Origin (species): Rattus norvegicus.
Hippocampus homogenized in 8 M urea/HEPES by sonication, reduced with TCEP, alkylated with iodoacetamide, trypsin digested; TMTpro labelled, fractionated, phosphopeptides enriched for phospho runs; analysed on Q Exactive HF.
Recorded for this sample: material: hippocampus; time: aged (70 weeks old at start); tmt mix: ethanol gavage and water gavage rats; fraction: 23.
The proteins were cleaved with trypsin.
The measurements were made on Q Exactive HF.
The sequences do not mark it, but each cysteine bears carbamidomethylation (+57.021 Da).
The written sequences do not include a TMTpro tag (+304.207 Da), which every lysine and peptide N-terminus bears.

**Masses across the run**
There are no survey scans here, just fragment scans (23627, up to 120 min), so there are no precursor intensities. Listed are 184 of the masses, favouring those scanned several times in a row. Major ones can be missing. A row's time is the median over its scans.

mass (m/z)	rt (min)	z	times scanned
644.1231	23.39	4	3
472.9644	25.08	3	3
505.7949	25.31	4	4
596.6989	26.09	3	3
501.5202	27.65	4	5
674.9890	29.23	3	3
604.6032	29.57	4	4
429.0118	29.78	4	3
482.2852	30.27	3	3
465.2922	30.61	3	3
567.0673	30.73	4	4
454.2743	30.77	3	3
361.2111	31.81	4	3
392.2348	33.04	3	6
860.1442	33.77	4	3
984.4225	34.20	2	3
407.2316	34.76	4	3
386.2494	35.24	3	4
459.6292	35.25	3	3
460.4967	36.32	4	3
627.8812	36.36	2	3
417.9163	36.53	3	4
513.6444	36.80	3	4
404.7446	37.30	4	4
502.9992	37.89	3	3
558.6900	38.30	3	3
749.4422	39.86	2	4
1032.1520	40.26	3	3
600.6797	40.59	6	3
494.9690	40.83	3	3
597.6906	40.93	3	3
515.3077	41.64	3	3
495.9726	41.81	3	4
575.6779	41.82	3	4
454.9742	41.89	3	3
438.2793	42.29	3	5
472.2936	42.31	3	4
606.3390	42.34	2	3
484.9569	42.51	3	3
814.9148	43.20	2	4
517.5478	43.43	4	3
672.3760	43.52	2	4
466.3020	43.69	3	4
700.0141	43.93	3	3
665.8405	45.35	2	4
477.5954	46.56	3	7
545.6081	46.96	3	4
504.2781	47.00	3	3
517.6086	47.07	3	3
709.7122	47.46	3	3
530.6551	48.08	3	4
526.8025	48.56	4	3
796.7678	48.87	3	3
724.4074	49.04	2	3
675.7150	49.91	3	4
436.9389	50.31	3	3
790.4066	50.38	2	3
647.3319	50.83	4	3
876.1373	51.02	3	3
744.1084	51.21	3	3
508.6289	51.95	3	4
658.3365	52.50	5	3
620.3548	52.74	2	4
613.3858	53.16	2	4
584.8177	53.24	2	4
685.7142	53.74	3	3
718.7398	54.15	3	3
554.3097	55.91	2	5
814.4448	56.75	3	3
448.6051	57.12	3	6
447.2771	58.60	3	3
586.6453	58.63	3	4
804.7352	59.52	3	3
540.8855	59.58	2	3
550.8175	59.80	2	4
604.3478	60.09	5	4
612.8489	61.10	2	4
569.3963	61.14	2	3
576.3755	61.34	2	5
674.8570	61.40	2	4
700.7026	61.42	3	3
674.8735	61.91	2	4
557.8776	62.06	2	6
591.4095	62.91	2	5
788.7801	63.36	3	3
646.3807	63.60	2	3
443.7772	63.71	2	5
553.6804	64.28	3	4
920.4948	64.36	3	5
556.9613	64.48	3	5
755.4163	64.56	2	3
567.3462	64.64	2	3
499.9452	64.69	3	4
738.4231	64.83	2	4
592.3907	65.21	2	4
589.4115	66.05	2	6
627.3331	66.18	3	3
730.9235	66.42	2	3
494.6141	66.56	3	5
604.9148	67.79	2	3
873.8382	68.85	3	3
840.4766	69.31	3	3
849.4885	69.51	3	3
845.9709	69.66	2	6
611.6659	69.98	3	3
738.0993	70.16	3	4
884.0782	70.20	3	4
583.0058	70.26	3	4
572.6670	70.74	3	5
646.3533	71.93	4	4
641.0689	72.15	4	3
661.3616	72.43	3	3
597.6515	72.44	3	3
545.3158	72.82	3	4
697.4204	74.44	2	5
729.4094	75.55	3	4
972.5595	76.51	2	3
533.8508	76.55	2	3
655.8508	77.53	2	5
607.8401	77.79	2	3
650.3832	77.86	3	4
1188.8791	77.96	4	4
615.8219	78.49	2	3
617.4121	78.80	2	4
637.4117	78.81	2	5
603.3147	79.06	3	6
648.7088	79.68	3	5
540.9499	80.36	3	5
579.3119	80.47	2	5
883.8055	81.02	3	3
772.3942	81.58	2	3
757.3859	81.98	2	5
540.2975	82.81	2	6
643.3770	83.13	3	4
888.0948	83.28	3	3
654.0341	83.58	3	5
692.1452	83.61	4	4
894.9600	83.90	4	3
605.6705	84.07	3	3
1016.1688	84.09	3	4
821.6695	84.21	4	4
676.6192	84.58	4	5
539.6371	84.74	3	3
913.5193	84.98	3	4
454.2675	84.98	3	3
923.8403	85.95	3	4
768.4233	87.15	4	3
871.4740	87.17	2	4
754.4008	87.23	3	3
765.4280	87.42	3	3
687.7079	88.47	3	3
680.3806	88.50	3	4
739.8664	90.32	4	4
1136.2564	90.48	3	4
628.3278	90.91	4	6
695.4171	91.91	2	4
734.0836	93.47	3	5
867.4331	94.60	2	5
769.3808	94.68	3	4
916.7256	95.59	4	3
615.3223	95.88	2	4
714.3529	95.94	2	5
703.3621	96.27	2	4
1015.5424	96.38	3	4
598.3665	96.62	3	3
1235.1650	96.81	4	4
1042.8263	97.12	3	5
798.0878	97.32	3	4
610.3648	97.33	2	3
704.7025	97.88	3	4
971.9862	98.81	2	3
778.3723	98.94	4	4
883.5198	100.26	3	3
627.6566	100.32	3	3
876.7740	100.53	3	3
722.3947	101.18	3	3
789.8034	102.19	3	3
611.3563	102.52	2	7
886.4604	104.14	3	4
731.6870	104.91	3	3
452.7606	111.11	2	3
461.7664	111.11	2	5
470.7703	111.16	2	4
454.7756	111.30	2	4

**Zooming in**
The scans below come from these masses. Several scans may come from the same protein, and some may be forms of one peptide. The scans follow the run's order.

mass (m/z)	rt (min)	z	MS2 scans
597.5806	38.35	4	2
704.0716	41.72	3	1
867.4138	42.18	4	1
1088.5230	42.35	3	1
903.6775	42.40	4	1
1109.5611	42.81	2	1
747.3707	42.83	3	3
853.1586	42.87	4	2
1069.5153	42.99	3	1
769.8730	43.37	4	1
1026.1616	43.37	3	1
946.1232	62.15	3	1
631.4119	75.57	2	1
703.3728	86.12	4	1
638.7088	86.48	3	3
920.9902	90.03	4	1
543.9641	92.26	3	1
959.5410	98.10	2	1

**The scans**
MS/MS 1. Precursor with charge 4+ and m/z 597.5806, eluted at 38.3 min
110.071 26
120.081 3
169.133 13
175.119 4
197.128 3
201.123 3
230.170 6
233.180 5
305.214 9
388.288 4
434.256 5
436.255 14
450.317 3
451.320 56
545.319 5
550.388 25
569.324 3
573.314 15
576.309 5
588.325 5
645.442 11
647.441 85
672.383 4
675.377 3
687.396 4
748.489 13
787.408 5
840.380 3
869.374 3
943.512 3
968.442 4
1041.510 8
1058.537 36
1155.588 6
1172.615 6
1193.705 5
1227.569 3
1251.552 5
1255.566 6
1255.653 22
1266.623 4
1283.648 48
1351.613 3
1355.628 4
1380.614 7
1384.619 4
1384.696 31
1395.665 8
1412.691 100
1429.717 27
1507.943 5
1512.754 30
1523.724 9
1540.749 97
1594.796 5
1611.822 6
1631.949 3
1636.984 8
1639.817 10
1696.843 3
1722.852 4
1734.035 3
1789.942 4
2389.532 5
Fragment matches: 451.320 y1 +K, 550.388 y2 +V, 647.441 y3 +P, 748.489 y4 +T, 436.255 b1 +M, 573.314 b2 +H, 672.383 b3 +V, 787.408 b4 +D, 943.512 b5 +R, 1058.537 b6 +D, 1155.588 b7 +P, 1283.648 b8 +Q, 1412.691 b9 +E, 1540.749 b10 +Q, 1639.817 b11 +V, 1041.510 b6-NH3, 1266.623 b8-NH3, 1395.665 b9-NH3, 1523.724 b10-NH3, 1722.852 b12-H2O, 545.319 a2, 1255.653 a8, 1384.696 a9, 1512.754 a10, 1611.822 a11, 169.133 PV-CO internal, 197.128 PV internal, 201.123 VT internal, 110.071 imm(H), 305.214 tag ion
ID: MHVDRDPQEQVTPVK
Match probability: 99%
Runners-up: none close
From: Inositol 1,4,5-trisphosphate-gated calcium channel ITPR1 (Itpr1, P29994)

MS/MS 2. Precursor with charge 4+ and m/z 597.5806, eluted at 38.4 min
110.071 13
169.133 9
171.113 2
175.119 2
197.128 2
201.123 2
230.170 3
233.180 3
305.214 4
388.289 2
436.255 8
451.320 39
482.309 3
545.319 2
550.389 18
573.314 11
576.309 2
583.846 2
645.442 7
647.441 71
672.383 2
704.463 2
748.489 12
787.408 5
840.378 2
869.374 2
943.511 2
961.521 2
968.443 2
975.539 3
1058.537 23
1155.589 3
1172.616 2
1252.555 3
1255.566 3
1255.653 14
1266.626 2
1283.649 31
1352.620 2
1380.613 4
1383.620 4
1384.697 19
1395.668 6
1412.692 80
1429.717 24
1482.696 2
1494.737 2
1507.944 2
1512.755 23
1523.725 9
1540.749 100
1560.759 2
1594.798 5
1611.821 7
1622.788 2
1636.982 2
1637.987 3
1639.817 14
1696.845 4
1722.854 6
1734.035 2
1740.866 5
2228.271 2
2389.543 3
Same precursor as scan 1 and at about the same time. Recurring here: scan 1's b8, b9, b10, b11, y1, y2, y3 and y4.
Fragment matches: 451.320 y1 +K, 550.389 y2 +V, 647.441 y3 +P, 748.489 y4 +T, 436.255 b1 +M, 573.314 b2 +H, 672.383 b3 +V, 787.408 b4 +D, 943.511 b5 +R, 1058.537 b6 +D, 1155.589 b7 +P, 1283.649 b8 +Q, 1412.692 b9 +E, 1540.749 b10 +Q, 1639.817 b11 +V, 1740.866 b12 +T, 1266.626 b8-NH3, 1395.668 b9-NH3, 1523.725 b10-NH3, 1622.788 b11-NH3, 1722.854 b12-H2O, 545.319 a2, 1255.653 a8, 1384.697 a9, 1512.755 a10, 1611.821 a11, 169.133 PV-CO internal, 197.128 PV internal, 201.123 VT internal, 110.071 imm(H), 305.214 tag ion
ID: MHVDRDPQEQVTPVK
Match probability: 99%
Runners-up: none close
From: Inositol 1,4,5-trisphosphate-gated calcium channel ITPR1 (Itpr1, P29994)

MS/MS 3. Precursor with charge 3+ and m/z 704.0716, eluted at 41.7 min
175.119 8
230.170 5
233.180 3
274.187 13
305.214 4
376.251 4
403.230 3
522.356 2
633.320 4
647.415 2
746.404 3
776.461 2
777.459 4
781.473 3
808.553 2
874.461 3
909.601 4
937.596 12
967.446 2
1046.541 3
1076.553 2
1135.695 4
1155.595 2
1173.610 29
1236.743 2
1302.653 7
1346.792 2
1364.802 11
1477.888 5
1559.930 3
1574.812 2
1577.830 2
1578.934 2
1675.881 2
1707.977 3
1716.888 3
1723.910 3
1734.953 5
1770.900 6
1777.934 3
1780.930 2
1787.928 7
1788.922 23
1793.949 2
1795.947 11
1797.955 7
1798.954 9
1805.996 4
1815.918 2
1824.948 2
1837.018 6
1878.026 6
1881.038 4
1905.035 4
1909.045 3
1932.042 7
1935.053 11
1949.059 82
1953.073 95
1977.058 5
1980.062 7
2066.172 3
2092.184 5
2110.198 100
Fragment matches: 175.119 y1 +R, 274.187 y2 +V, 403.230 y3 +E, 633.320 y5 +TE, 746.404 y6 +I, 874.461 y7 +Q, 1076.553 y9 +TT, 1173.610 y10 +P, 1302.653 y11 +E, 1734.953 y12 +K, 376.251 b1 +A, 808.553 b2 +K, 937.596 b3 +E, 1135.695 b5 +PT, 1236.743 b6 +T, 1364.802 b7 +Q, 1477.888 b8 +I, 1578.934 b9 +T, 1707.977 b10 +E, 1837.018 b11 +E, 1155.595 y10-H2O, 1346.792 b7-H2O, 909.601 a3, 2110.198 p, 305.214 tag ion
ID: AKEPTTQITEEVR
Match probability: 99%
Runners-up: none close
From: Inositol 1,4,5-trisphosphate-gated calcium channel ITPR1 (Itpr1, P29994)

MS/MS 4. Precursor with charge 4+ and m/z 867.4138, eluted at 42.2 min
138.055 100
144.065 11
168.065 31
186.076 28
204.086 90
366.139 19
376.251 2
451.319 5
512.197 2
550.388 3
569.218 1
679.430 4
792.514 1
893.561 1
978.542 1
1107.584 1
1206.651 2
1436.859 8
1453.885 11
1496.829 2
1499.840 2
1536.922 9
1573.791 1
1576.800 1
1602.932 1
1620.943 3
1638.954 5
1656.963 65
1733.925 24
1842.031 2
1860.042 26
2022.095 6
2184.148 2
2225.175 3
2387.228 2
Fragment matches: 451.319 y1 +K, 550.388 y2 +V, 679.430 y3 +E, 792.514 y4 +I, 893.561 y5 +T, 376.251 b1 +A, 138.055 ox HexNAc fragment, 144.065 ox HexNAc fragment, 168.065 ox HexNAc-2H2O, 186.076 ox HexNAc-H2O, 204.086 ox HexNAc, 366.139 ox HexHexNAc, 512.197 ox HexHexNAcFuc, 1453.885 Y0, 1656.963 Y1, 1860.042 Y2, 2022.095 Y3, 2184.148 Y4
ID: AN[Glycan:HexNAc6Hex4Fuc1]ATIEVK
Match probability: 90%
Runners-up: none close
From: Neuroplastin (Nptn, P97546)

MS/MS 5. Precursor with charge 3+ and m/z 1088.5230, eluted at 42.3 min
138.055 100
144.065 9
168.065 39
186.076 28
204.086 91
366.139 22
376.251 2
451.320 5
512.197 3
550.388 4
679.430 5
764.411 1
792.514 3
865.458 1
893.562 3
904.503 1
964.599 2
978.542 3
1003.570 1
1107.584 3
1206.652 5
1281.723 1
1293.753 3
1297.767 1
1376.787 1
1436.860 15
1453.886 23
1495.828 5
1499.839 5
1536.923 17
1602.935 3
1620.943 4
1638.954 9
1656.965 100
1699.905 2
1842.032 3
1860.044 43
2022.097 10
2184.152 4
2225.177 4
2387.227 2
Fragment matches: 451.320 y1 +K, 550.388 y2 +V, 679.430 y3 +E, 792.514 y4 +I, 893.562 y5 +T, 964.599 y6 +A, 376.251 b1 +A, 904.503 b6, 1003.570 b7 +V, 138.055 ox HexNAc fragment, 144.065 ox HexNAc fragment, 168.065 ox HexNAc-2H2O, 186.076 ox HexNAc-H2O, 204.086 ox HexNAc, 366.139 ox HexHexNAc, 512.197 ox HexHexNAcFuc, 1453.886 Y0, 1656.965 Y1, 1860.044 Y2, 2022.097 Y3, 2184.152 Y4
ID: AN[Glycan:HexNAc5Hex4Fuc1]ATIEVK
Match probability: 90%
Runners-up: none close
From: Neuroplastin (Nptn, P97546)

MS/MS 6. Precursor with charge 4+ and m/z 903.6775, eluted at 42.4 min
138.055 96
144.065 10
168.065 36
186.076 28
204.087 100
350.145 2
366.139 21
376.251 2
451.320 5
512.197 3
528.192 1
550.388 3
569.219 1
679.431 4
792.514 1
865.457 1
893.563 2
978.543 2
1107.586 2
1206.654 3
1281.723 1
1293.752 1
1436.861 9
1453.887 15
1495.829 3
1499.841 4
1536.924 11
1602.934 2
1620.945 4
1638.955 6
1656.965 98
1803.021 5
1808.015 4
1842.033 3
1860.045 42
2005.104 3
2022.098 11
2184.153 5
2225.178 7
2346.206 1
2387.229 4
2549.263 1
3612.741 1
Fragment matches: 451.320 y1 +K, 550.388 y2 +V, 679.431 y3 +E, 792.514 y4 +I, 893.563 y5 +T, 376.251 b1 +A, 138.055 ox HexNAc fragment, 144.065 ox HexNAc fragment, 168.065 ox HexNAc-2H2O, 186.076 ox HexNAc-H2O, 204.087 ox HexNAc, 366.139 ox HexHexNAc, 528.192 ox Hex2HexNAc, 1453.887 Y0, 1656.965 Y1, 1860.045 Y2, 2022.098 Y3, 2184.153 Y4, 2346.206 Y5
ID: ANATIEVK with an N-glycan of about 2158 Da, composition not settled
Match probability: 90%
Runners-up: none close
From: Neuroplastin (Nptn, P97546)

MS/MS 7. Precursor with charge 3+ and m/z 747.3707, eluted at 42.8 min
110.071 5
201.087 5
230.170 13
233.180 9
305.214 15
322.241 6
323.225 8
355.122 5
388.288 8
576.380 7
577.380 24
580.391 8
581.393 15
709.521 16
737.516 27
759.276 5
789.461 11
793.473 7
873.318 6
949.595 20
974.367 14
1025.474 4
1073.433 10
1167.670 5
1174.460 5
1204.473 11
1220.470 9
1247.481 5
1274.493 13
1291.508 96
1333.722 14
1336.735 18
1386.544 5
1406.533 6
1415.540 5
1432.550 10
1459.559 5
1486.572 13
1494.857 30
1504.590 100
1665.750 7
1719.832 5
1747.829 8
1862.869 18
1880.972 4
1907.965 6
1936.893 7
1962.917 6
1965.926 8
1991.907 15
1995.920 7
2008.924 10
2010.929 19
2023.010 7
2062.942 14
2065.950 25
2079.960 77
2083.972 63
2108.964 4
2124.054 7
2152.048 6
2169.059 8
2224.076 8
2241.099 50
Fragment matches: 355.122 y3 +NE[Cation:Na]A, 759.276 y7, 873.318 y8 +N, 974.367 y9 +T, 1073.433 y10 +V, 1204.473 y11 +M, 1291.508 y12 +S, 1406.533 y13 +D, 737.516 b1 +K, 949.595 b3 +PD, 1167.670 b5 +SM, 1486.572 y14-NH3, 709.521 a1, 305.214 tag ion
ID: KPDSMVTNSSTENEA with a sodium ion in place of a proton (+21.982 Da) (unlocalised)
Match probability: 90%
Runners-up: none close
From: Cytoplasmic dynein 1 light intermediate chain 2 (Dync1li2, Q62698)

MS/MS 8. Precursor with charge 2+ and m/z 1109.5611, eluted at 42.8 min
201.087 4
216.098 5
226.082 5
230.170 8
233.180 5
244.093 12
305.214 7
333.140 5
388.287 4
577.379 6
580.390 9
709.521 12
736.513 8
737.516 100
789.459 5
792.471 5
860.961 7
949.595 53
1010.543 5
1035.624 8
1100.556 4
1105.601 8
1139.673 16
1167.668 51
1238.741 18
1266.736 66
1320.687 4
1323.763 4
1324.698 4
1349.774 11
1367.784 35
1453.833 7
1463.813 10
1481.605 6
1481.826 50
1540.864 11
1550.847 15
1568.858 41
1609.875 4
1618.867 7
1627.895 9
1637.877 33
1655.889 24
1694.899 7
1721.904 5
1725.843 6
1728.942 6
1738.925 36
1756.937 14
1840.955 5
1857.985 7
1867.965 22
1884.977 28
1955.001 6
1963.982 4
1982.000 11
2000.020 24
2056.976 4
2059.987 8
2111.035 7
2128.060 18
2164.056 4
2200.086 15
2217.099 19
Against scan 7, the neutral mass is about 21.98 Da lighter. Shared peaks include that scan's b1, b3 and b5. Shifted by that mass: scan 7's y3 to 333.140.
Fragment matches: 333.140 y3 +NEA, 1481.605 y14, 737.516 b1 +K, 949.595 b3 +PD, 1167.668 b5 +SM, 1266.736 b6 +V, 1367.784 b7 +T, 1481.826 b8 +N, 1568.858 b9 +S, 1655.889 b10 +S, 1756.937 b11 +T, 2000.020 b13 +EN, 201.087 y2-H2O, 1349.774 b7-H2O, 1463.813 b8-H2O, 1550.847 b9-H2O, 1637.877 b10-H2O, 1738.925 b11-H2O, 1867.965 b12-H2O, 1982.000 b13-H2O, 709.521 a1, 1139.673 a5, 1238.741 a6, 1453.833 a8, 1540.864 a9, 1627.895 a10, 1728.942 a11, 1100.556 p-H2O++, 216.098 TN internal, 226.082 EN-H2O internal, 244.093 EN internal, 305.214 tag ion
ID: KPDSMVTNSSTENEA
Match probability: 99%
Runners-up: none close
From: Cytoplasmic dynein 1 light intermediate chain 2 (Dync1li2, Q62698)

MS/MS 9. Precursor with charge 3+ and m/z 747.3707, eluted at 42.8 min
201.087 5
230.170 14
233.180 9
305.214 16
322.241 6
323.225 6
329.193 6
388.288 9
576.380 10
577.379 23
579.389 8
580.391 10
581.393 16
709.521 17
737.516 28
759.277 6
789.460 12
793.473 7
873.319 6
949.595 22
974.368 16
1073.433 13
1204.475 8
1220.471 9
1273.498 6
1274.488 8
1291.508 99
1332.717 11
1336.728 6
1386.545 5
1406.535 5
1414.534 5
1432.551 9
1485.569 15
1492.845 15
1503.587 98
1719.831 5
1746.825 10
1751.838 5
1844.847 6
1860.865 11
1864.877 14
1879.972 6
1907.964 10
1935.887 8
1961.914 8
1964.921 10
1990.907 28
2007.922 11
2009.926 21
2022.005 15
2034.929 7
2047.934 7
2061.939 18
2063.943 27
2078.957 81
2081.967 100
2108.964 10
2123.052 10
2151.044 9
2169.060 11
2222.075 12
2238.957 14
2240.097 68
The same precursor as scan 7 and at about the same time. A modification may sit on another residue here, which would move the fragments between the two sites. Recurring here: scan 7's b3, y7, y8, y9, y10, y11, y12 and y13.
Fragment matches: 759.277 y7, 873.319 y8 +N, 974.368 y9 +T, 1073.433 y10 +V, 1204.475 y11 +M, 1291.508 y12 +S, 1406.535 y13 +D, 1503.587 y14 +P, 737.516 b1 +K, 949.595 b3 +PD, 1907.964 b12, 2022.005 b13 +N, 2151.044 b14 +E, 201.087 y2-H2O, 1273.498 y12-H2O, 1274.488 y12-NH3, 1485.569 y14-H2O, 709.521 a1, 1879.972 a12, 2123.052 a14, 2240.097 p, 305.214 tag ion
ID: KPDSMVTNSSTENEA, carrying a sodium ion in place of a proton (+21.982 Da) at an undetermined site
Match probability: 90%
Runners-up: none close
From: Cytoplasmic dynein 1 light intermediate chain 2 (Dync1li2, Q62698)

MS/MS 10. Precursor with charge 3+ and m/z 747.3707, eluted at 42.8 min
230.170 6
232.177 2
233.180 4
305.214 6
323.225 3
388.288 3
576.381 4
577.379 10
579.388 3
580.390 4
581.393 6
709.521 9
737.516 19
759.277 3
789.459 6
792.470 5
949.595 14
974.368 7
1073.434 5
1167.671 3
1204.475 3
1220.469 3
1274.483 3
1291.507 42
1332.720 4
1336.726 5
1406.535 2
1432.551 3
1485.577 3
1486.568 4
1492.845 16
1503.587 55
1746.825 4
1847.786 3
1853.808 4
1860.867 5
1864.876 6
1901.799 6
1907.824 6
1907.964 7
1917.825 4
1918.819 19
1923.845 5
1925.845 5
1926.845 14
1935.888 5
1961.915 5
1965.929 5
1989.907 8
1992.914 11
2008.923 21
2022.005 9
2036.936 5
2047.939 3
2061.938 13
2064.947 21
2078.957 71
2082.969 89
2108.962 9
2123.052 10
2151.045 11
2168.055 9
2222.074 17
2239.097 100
Same precursor as scan 7 and at about the same time. A modification may sit on another residue here, which would move the fragments between the two sites. Recurring here: scan 7's b3, b5, y7, y9, y10, y11, y12 and y13.
Fragment matches: 759.277 y7, 974.368 y9 +TN, 1073.434 y10 +V, 1204.475 y11 +M, 1291.507 y12 +S, 1406.535 y13 +D, 1503.587 y14 +P, 737.516 b1 +K, 949.595 b3 +PD, 1167.671 b5 +SM, 1907.964 b12, 2022.005 b13 +N, 2151.045 b14 +E, 1274.483 y12-NH3, 1485.577 y14-H2O, 1486.568 y14-NH3, 709.521 a1, 2123.052 a14, 305.214 tag ion
ID: KPDSMVTNSSTENEA with a sodium ion in place of a proton (+21.982 Da); the site is not settled
Match probability: 90%
Runners-up: none close
From: Cytoplasmic dynein 1 light intermediate chain 2 (Dync1li2, Q62698)

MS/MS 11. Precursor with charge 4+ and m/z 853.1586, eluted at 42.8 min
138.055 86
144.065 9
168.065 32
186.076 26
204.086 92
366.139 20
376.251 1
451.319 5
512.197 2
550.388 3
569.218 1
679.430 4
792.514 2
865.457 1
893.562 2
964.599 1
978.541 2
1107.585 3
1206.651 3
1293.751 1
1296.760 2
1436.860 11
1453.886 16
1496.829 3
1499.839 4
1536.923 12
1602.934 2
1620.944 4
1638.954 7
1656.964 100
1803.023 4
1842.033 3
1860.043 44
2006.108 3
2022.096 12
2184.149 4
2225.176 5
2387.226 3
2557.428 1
Fragment matches: 451.319 y1 +K, 550.388 y2 +V, 679.430 y3 +E, 792.514 y4 +I, 893.562 y5 +T, 964.599 y6 +A, 376.251 b1 +A, 138.055 ox HexNAc fragment, 144.065 ox HexNAc fragment, 168.065 ox HexNAc-2H2O, 186.076 ox HexNAc-H2O, 204.086 ox HexNAc, 366.139 ox HexHexNAc, 512.197 ox HexHexNAcFuc, 1453.886 Y0, 1656.964 Y1, 1803.023 Y1+Fuc, 1860.043 Y2, 2006.108 Y2+Fuc, 2022.096 Y3, 2184.149 Y4
ID: ANATIEVK plus an N-glycan near 1956 Da; its composition is open
Match probability: 90%
Runners-up: none close
From: Neuroplastin (Nptn, P97546)

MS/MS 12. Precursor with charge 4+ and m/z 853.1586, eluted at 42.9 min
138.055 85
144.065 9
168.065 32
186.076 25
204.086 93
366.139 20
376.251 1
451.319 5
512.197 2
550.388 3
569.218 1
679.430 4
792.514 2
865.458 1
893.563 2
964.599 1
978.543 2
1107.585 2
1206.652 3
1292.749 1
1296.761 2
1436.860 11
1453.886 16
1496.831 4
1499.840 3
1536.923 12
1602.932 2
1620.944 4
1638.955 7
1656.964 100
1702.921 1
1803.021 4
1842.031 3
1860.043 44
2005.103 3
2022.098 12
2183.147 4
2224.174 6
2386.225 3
Fragment matches: 451.319 y1 +K, 550.388 y2 +V, 679.430 y3 +E, 792.514 y4 +I, 893.563 y5 +T, 964.599 y6 +A, 376.251 b1 +A, 138.055 ox HexNAc fragment, 144.065 ox HexNAc fragment, 168.065 ox HexNAc-2H2O, 186.076 ox HexNAc-H2O, 204.086 ox HexNAc, 366.139 ox HexHexNAc, 512.197 ox HexHexNAcFuc, 1453.886 Y0, 1656.964 Y1, 1803.021 Y1+Fuc, 1860.043 Y2, 2022.098 Y3
ID: ANATIEVK carrying about 1956 Da of N-glycan of unsettled composition
Match probability: 90%
Runners-up: none close
From: Neuroplastin (Nptn, P97546)

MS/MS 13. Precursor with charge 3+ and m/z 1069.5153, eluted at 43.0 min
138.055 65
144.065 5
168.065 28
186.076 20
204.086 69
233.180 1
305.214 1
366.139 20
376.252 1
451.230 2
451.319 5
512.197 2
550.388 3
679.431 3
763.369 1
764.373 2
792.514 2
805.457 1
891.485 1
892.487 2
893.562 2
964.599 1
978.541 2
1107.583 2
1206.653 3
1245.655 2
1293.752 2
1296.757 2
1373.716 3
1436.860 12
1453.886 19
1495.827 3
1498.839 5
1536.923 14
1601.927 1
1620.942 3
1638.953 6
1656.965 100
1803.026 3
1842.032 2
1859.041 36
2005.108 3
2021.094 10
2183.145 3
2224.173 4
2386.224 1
Fragment matches: 451.319 y1 +K, 550.388 y2 +V, 679.431 y3 +E, 792.514 y4 +I, 893.562 y5 +T, 964.599 y6 +A, 376.252 b1 +A, 138.055 ox HexNAc fragment, 144.065 ox HexNAc fragment, 168.065 ox HexNAc-2H2O, 186.076 ox HexNAc-H2O, 204.086 ox HexNAc, 366.139 ox HexHexNAc, 512.197 ox HexHexNAcFuc, 1453.886 Y0, 1656.965 Y1, 1803.026 Y1+Fuc, 305.214 tag ion
ID: ANATIEVK, glycosylated (about 1753 Da of glycan, composition uncertain)
Match probability: 90%
Runners-up: none close
From: Neuroplastin (Nptn, P97546)

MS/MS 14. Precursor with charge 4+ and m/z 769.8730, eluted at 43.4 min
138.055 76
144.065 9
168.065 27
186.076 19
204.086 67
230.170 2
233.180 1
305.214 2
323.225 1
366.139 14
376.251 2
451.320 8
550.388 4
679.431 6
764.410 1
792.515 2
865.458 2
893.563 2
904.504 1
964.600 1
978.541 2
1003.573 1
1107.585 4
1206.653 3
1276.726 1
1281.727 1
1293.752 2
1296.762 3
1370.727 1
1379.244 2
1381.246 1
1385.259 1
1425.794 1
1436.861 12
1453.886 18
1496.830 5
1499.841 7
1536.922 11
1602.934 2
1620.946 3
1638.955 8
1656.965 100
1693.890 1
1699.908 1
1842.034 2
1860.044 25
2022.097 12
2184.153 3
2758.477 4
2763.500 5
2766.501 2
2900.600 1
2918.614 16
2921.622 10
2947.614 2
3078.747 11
Fragment matches: 451.320 y1 +K, 550.388 y2 +V, 679.431 y3 +E, 792.515 y4 +I, 893.563 y5 +T, 964.600 y6 +A, 376.251 b1 +A, 904.504 b6, 1003.573 b7 +V, 138.055 ox HexNAc fragment, 144.065 ox HexNAc fragment, 168.065 ox HexNAc-2H2O, 186.076 ox HexNAc-H2O, 204.086 ox HexNAc, 366.139 ox HexHexNAc, 1453.886 Y0, 1656.965 Y1, 1860.044 Y2, 2022.097 Y3, 2184.153 Y4, 305.214 tag ion
ID: AN[Glycan:HexNAc4Hex5]ATIEVK
Match probability: 90%
Runners-up: none close
From: Neuroplastin (Nptn, P97546)

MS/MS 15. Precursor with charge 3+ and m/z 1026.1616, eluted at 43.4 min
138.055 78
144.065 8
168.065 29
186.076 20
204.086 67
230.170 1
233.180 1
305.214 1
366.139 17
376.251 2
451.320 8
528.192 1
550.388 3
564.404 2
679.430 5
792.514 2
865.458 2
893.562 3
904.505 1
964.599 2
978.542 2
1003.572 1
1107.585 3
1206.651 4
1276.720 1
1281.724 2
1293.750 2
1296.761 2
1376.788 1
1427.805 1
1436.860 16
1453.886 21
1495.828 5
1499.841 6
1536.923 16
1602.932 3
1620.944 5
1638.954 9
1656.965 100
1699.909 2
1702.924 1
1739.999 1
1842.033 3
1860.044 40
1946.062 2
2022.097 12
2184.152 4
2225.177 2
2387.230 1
Fragment matches: 451.320 y1 +K, 550.388 y2 +V, 679.430 y3 +E, 792.514 y4 +I, 893.562 y5 +T, 964.599 y6 +A, 376.251 b1 +A, 904.505 b6, 1003.572 b7 +V, 138.055 ox HexNAc fragment, 144.065 ox HexNAc fragment, 168.065 ox HexNAc-2H2O, 186.076 ox HexNAc-H2O, 204.086 ox HexNAc, 366.139 ox HexHexNAc, 528.192 ox Hex2HexNAc, 1453.886 Y0, 1656.965 Y1, 1860.044 Y2, 2022.097 Y3, 2184.152 Y4, 305.214 tag ion
ID: AN[Glycan:HexNAc4Hex5]ATIEVK
Match probability: 90%
Runners-up: none close
From: Neuroplastin (Nptn, P97546)

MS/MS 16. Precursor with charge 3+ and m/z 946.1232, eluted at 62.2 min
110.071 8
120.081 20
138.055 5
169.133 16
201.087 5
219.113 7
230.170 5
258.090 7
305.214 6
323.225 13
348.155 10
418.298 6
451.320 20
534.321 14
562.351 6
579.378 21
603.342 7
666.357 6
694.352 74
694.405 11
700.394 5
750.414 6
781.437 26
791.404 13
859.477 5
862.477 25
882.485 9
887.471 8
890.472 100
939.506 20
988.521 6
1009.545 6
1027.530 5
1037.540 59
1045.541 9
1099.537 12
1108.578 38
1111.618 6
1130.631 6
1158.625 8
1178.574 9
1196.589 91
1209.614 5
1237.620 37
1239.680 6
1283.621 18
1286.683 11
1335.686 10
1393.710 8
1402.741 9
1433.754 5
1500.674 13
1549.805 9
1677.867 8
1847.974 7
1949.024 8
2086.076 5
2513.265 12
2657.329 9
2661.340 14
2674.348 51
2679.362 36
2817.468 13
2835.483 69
Fragment matches: 451.320 y1 +K, 579.378 y2 +Q, 694.405 y3 +D, 781.437 y4 +S, 882.485 y5 +T, 939.506 y6 +G, 1099.537 y7 +C, 1196.589 y8 +P, 1283.621 y9 +S, 1500.674 y11 +GC, 534.321 b2 +TQ, 694.352 b3 +C, 791.404 b4 +P, 890.472 b5 +V, 1037.540 b6 +F, 1108.578 b7 +A, 1237.620 b8 +E, 1393.710 b10 +VG, 562.351 y2-NH3, 1178.574 y8-H2O, 666.357 a3, 862.477 a5, 1009.545 a6, 201.087 AE internal, 219.113 FA internal, 258.090 CP internal, 348.155 FAE internal, 120.081 imm(F), 305.214 tag ion
ID: TQCPVFAEVGCSPCGTSDQK
Match probability: 99%
Runners-up: none close
From: HECT domain E3 ubiquitin protein ligase 4 (Hectd4, A0A8I5ZZM0)

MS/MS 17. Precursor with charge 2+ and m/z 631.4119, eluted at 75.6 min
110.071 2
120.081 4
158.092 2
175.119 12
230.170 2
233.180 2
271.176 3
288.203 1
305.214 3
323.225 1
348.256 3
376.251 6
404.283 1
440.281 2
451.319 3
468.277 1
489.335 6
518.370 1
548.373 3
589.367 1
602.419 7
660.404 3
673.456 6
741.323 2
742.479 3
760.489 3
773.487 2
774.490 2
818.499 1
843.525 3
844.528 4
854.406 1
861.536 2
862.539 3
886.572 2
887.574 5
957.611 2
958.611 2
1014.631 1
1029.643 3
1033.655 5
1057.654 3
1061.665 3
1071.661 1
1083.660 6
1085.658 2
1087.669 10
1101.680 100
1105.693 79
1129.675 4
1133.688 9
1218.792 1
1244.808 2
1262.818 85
Fragment matches: 175.119 y1 +R, 288.203 y2 +L, 589.367 y5 +STI, 660.404 y6 +A, 773.487 y7 +I, 886.572 y8 +L, 376.251 b1 +A, 489.335 b2 +L, 602.419 b3 +I, 673.456 b4 +A, 760.489 b5 +S, 861.536 b6 +T, 158.092 y1-NH3, 271.176 y2-NH3, 742.479 b5-H2O, 843.525 b6-H2O, 348.256 a1, 305.214 tag ion
ID: ALIASTILR
Match probability: 99%
Runners-up: none close
From: Inositol 1,4,5-trisphosphate-gated calcium channel ITPR1 (Itpr1, P29994)

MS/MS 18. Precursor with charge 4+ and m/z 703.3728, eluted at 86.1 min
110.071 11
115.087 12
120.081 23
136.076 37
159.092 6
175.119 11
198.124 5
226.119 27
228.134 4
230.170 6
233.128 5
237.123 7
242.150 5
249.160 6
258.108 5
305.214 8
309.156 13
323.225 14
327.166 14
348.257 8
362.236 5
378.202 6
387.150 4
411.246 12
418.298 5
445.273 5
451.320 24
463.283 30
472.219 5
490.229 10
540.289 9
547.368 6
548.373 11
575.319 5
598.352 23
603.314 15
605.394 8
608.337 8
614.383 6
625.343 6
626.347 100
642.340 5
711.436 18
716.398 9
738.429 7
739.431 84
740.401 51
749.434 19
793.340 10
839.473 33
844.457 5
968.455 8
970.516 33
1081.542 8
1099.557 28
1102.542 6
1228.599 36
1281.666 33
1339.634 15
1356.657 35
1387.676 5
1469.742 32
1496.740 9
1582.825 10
Fragment matches: 175.119 y1 +R, 411.246 y3 +HV, 540.289 y4 +E, 740.401 y6 +VT, 839.473 y7 +V, 970.516 y8 +M, 1099.557 y9 +E, 1228.599 y10 +E, 1356.657 y11 +Q, 1469.742 y12 +I, 1582.825 y13 +I, 362.236 b1 +G, 463.283 b2 +T, 626.347 b3 +Y, 739.431 b4 +L, 1081.542 y9-H2O, 1339.634 y11-NH3, 445.273 b2-H2O, 608.337 b3-H2O, 598.352 a3, 711.436 a4, 198.124 PQ-CO internal, 226.119 PQ internal, 242.150 IQ internal, 258.108 QE internal, 309.156 PQT-H2O internal, 327.166 PQT internal, 378.202 TYL internal, 387.150 QEE internal, 490.229 PQTY internal, 603.314 PQTYI internal, 716.398 PQTYII internal, 110.071 imm(H), 136.076 imm(Y), 305.214 tag ion
ID: GTYLPQTYIIQEEMVVTEHVR
Match probability: 99%
Runners-up: none close
From: Integral membrane protein 2C (Itm2c, Q5PQL7)

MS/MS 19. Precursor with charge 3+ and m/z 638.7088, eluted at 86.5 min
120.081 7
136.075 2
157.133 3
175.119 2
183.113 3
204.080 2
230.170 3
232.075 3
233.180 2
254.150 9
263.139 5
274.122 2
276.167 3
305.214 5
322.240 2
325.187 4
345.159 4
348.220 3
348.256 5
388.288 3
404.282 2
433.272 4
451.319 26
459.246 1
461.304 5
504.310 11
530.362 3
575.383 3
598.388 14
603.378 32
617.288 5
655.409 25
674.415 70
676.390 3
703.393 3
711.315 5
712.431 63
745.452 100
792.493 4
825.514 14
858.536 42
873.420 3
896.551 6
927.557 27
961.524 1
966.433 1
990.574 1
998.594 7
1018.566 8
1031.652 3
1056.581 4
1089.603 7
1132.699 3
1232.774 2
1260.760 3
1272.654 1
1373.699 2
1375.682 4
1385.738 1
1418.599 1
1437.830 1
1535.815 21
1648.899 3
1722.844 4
Fragment matches: 451.319 y1 +K, 598.388 y2 +F, 655.409 y3 +G, 712.431 y4 +G, 825.514 y5 +L, 896.551 y6 +A, 1056.581 y7 +C, 433.272 b1 +Q, 504.310 b2 +A, 603.378 b3 +V, 674.415 b4 +A, 745.452 b5 +A, 858.536 b6 +L, 1018.566 b7 +C, 1089.603 b8 +A, 575.383 a3, 990.574 a7, 204.080 CA-CO internal, 232.075 CA internal, 274.122 LC internal, 345.159 ALC internal, 120.081 imm(F), 305.214 tag ion
ID: QAVAALCALGGFK
Match probability: 99%
Runners-up: none close
From: HECT domain E3 ubiquitin protein ligase 4 (Hectd4, A0A8I5ZZM0)

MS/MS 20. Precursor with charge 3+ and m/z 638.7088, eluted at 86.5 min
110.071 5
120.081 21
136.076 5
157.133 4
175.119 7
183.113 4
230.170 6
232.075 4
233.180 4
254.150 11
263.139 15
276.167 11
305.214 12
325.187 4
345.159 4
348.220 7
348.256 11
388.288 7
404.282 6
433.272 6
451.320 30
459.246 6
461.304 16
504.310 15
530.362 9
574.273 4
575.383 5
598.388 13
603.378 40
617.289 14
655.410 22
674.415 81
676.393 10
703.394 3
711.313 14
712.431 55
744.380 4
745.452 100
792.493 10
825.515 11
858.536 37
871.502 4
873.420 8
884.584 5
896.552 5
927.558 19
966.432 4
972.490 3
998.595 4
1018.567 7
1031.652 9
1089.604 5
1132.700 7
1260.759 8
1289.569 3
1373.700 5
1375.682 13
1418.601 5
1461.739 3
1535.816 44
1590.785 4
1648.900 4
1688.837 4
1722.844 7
Same precursor as scan 19 and at about the same time. Shared peaks include that scan's b7, b8, y1, y2, y3, y4, y5 and y6.
Fragment matches: 451.320 y1 +K, 598.388 y2 +F, 655.410 y3 +G, 712.431 y4 +G, 825.515 y5 +L, 896.552 y6 +A, 433.272 b1 +Q, 504.310 b2 +A, 603.378 b3 +V, 674.415 b4 +A, 745.452 b5 +A, 858.536 b6 +L, 1018.567 b7 +C, 1089.604 b8 +A, 575.383 a3, 232.075 CA internal, 345.159 ALC internal, 120.081 imm(F), 305.214 tag ion
ID: QAVAALCALGGFK
Match probability: 99%
Runners-up: none close
From: HECT domain E3 ubiquitin protein ligase 4 (Hectd4, A0A8I5ZZM0)

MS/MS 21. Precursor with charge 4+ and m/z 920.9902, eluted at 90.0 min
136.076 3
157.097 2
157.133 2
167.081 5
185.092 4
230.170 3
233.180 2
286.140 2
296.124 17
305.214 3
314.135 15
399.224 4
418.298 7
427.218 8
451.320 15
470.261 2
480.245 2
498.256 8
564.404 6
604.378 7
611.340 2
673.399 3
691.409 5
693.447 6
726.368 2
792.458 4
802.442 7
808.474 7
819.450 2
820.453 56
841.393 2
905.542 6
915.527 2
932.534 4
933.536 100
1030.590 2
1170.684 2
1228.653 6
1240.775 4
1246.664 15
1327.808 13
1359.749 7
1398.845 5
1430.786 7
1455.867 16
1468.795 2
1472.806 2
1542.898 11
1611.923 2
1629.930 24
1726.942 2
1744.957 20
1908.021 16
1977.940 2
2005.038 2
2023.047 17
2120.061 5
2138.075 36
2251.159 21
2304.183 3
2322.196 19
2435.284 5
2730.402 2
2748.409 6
Fragment matches: 451.320 y1 +K, 564.404 y2 +I, 693.447 y3 +E, 808.474 y4 +D, 1240.775 y5 +K, 1327.808 y6 +S, 1398.845 y7 +A, 1455.867 y8 +G, 1542.898 y9 +S, 1629.930 y10 +S, 1744.957 y11 +D, 1908.021 y12 +Y, 2023.047 y13 +D, 2138.075 y14 +D, 2251.159 y15 +I, 2322.196 y16 +A, 2435.284 y17 +I, 2748.409 y20 +PSE, 418.298 b1 +L, 604.378 b2 +W, 691.409 b3 +S, 820.453 b4 +E, 933.536 b5 +I, 1030.590 b6 +P, 1246.664 b8 +SE, 1359.749 b9 +I, 1430.786 b10 +A, 1611.923 y10-H2O, 1726.942 y11-H2O, 2005.038 y13-H2O, 2120.061 y14-H2O, 2304.183 y16-H2O, 2730.402 y20-H2O, 673.399 b3-H2O, 802.442 b4-H2O, 915.527 b5-H2O, 1228.653 b8-H2O, 792.458 a4, 905.542 a5, 157.097 PS-CO internal, 167.081 PS-H2O internal, 185.092 PS internal, 296.124 PSE-H2O internal, 314.135 PSE internal, 427.218 SEIP internal, 498.256 PSEIA internal, 611.340 PSEIAI internal, 136.076 imm(Y), 305.214 tag ion
ID: LWSEIPSEIAIDDYDSSGASKDEIK
Match probability: 99%
Runners-up: none close
From: Inositol 1,4,5-trisphosphate-gated calcium channel ITPR1 (Itpr1, P29994)

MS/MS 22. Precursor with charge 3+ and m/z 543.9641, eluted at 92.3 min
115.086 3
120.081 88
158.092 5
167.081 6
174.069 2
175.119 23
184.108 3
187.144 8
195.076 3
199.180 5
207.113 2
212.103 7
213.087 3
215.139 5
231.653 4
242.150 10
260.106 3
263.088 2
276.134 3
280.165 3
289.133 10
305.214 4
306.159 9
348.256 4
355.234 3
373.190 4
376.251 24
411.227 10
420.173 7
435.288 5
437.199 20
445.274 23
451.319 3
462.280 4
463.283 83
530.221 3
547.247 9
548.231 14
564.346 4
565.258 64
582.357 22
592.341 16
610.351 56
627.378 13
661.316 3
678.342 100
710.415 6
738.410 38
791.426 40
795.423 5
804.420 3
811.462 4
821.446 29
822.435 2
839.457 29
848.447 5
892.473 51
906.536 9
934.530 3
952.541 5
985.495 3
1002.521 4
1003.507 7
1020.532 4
Fragment matches: 175.119 y1 +R, 306.159 y2 +M, 437.199 y3 +M, 565.258 y4 +Q, 678.342 y5 +I, 791.426 y6 +L, 892.473 y7 +T, 1020.532 y8 +Q, 376.251 b1 +A, 463.283 b2 +S, 610.351 b3 +F, 738.410 b4 +Q, 839.457 b5 +T, 952.541 b6 +L, 158.092 y1-NH3, 289.133 y2-NH3, 420.173 y3-NH3, 547.247 y4-H2O, 548.231 y4-NH3, 661.316 y5-NH3, 1002.521 y8-H2O, 1003.507 y8-NH3, 445.274 b2-H2O, 592.341 b3-H2O, 821.446 b5-H2O, 822.435 b5-NH3, 934.530 b6-H2O, 348.256 a1, 435.288 a2, 582.357 a3, 710.415 a4, 811.462 a5, 187.144 TL-CO internal, 215.139 TL internal, 242.150 IQ internal, 260.106 QM internal, 263.088 MM internal, 276.134 FQ internal, 355.234 LIQ internal, 373.190 IQM internal, 120.081 imm(F), 305.214 tag ion
ID: ASFQTLIQMMR
Match probability: 99%
Runners-up: none close
From: Inositol 1,4,5-trisphosphate-gated calcium channel ITPR1 (Itpr1, P29994)

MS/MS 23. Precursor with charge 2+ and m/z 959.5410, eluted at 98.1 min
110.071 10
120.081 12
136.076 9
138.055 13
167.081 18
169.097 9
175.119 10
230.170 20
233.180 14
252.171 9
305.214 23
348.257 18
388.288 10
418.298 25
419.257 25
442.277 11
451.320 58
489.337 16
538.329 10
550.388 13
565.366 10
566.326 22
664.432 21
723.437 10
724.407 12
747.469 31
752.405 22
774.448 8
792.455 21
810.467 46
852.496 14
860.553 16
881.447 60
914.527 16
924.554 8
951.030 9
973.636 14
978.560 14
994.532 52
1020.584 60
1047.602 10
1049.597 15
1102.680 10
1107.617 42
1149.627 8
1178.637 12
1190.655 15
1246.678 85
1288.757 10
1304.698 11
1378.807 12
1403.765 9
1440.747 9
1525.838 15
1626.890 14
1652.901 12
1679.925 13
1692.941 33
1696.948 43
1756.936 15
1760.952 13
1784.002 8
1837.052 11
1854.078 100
Fragment matches: 451.320 y1 +K, 550.388 y2 +V, 664.432 y3 +N, 924.554 y5 +LM[Oxidation], 419.257 b1 +N, 566.326 b2 +F, 752.405 b3 +W, 881.447 b4 +E, 994.532 b5 +L, 1107.617 b6 +L, 747.469 y4-CH4SO, 860.553 y5-CH4SO, 973.636 y6-CH4SO, 1102.680 y7-CH4SO, 1288.757 y8-CH4SO, 1190.655 b7-CH4SO, 1304.698 b8-CH4SO, 1403.765 b9-CH4SO, 538.329 a2, 724.407 a3, 951.030 p-NH3++, 120.081 imm(F), 305.214 tag ion
ID: NFWELLM[Oxidation]NVK
Match probability: 99%
Runners-up: none close
From: Integral membrane protein 2C (Itm2c, Q5PQL7)

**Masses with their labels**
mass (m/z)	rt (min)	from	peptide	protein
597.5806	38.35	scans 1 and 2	MHVDRDPQEQVTPVK	Itpr1
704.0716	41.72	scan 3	AKEPTTQITEEVR	Itpr1
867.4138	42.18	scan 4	AN[Glycan:HexNAc6Hex4Fuc1]ATIEVK	Nptn
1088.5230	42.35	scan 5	AN[Glycan:HexNAc5Hex4Fuc1]ATIEVK	Nptn
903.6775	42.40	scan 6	ANATIEVK carrying about 2158 Da of N-glycan of unsettled composition	Nptn
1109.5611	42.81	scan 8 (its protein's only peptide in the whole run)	KPDSMVTNSSTENEA	Dync1li2 (rests on one peptide)
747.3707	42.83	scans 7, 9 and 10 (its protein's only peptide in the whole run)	KPDSMVTNSSTENEA and a sodium ion in place of a proton (+21.982 Da), position not fixed by the fragments	Dync1li2 (rests on one peptide)
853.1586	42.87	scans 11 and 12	ANATIEVK with an N-glycan of about 1956 Da, composition not settled	Nptn
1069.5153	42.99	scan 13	ANATIEVK with an N-glycan of about 1753 Da, composition not settled	Nptn
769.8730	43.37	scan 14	AN[Glycan:HexNAc4Hex5]ATIEVK	Nptn
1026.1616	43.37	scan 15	AN[Glycan:HexNAc4Hex5]ATIEVK	Nptn
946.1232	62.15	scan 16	TQCPVFAEVGCSPCGTSDQK	Hectd4
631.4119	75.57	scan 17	ALIASTILR	Itpr1
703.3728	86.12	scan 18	GTYLPQTYIIQEEMVVTEHVR	Itm2c
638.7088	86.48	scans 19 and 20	QAVAALCALGGFK	Hectd4
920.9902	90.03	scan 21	LWSEIPSEIAIDDYDSSGASKDEIK	Itpr1
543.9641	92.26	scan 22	ASFQTLIQMMR	Itpr1
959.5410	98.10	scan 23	NFWELLM[Oxidation]NVK	Itm2c

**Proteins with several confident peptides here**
- Scans 1, 2, 3, 17, 21 and 22: 5 peptides of Inositol 1,4,5-trisphosphate-gated calcium channel ITPR1 (Itpr1, P29994). These scans cover residues 788-802, 806-830, 1349-1359, 1901-1913 and 2335-2343 of its 2750 residues.
- Scans 16, 19 and 20: 2 peptides of HECT domain E3 ubiquitin protein ligase 4 (Hectd4, A0A8I5ZZM0). These scans cover residues 1100-1119 and 2240-2252 of its 4506 residues.
- Scans 18 and 23: 2 peptides of Integral membrane protein 2C (Itm2c, Q5PQL7). These scans cover residues 180-189 and 191-211 of its 269 residues.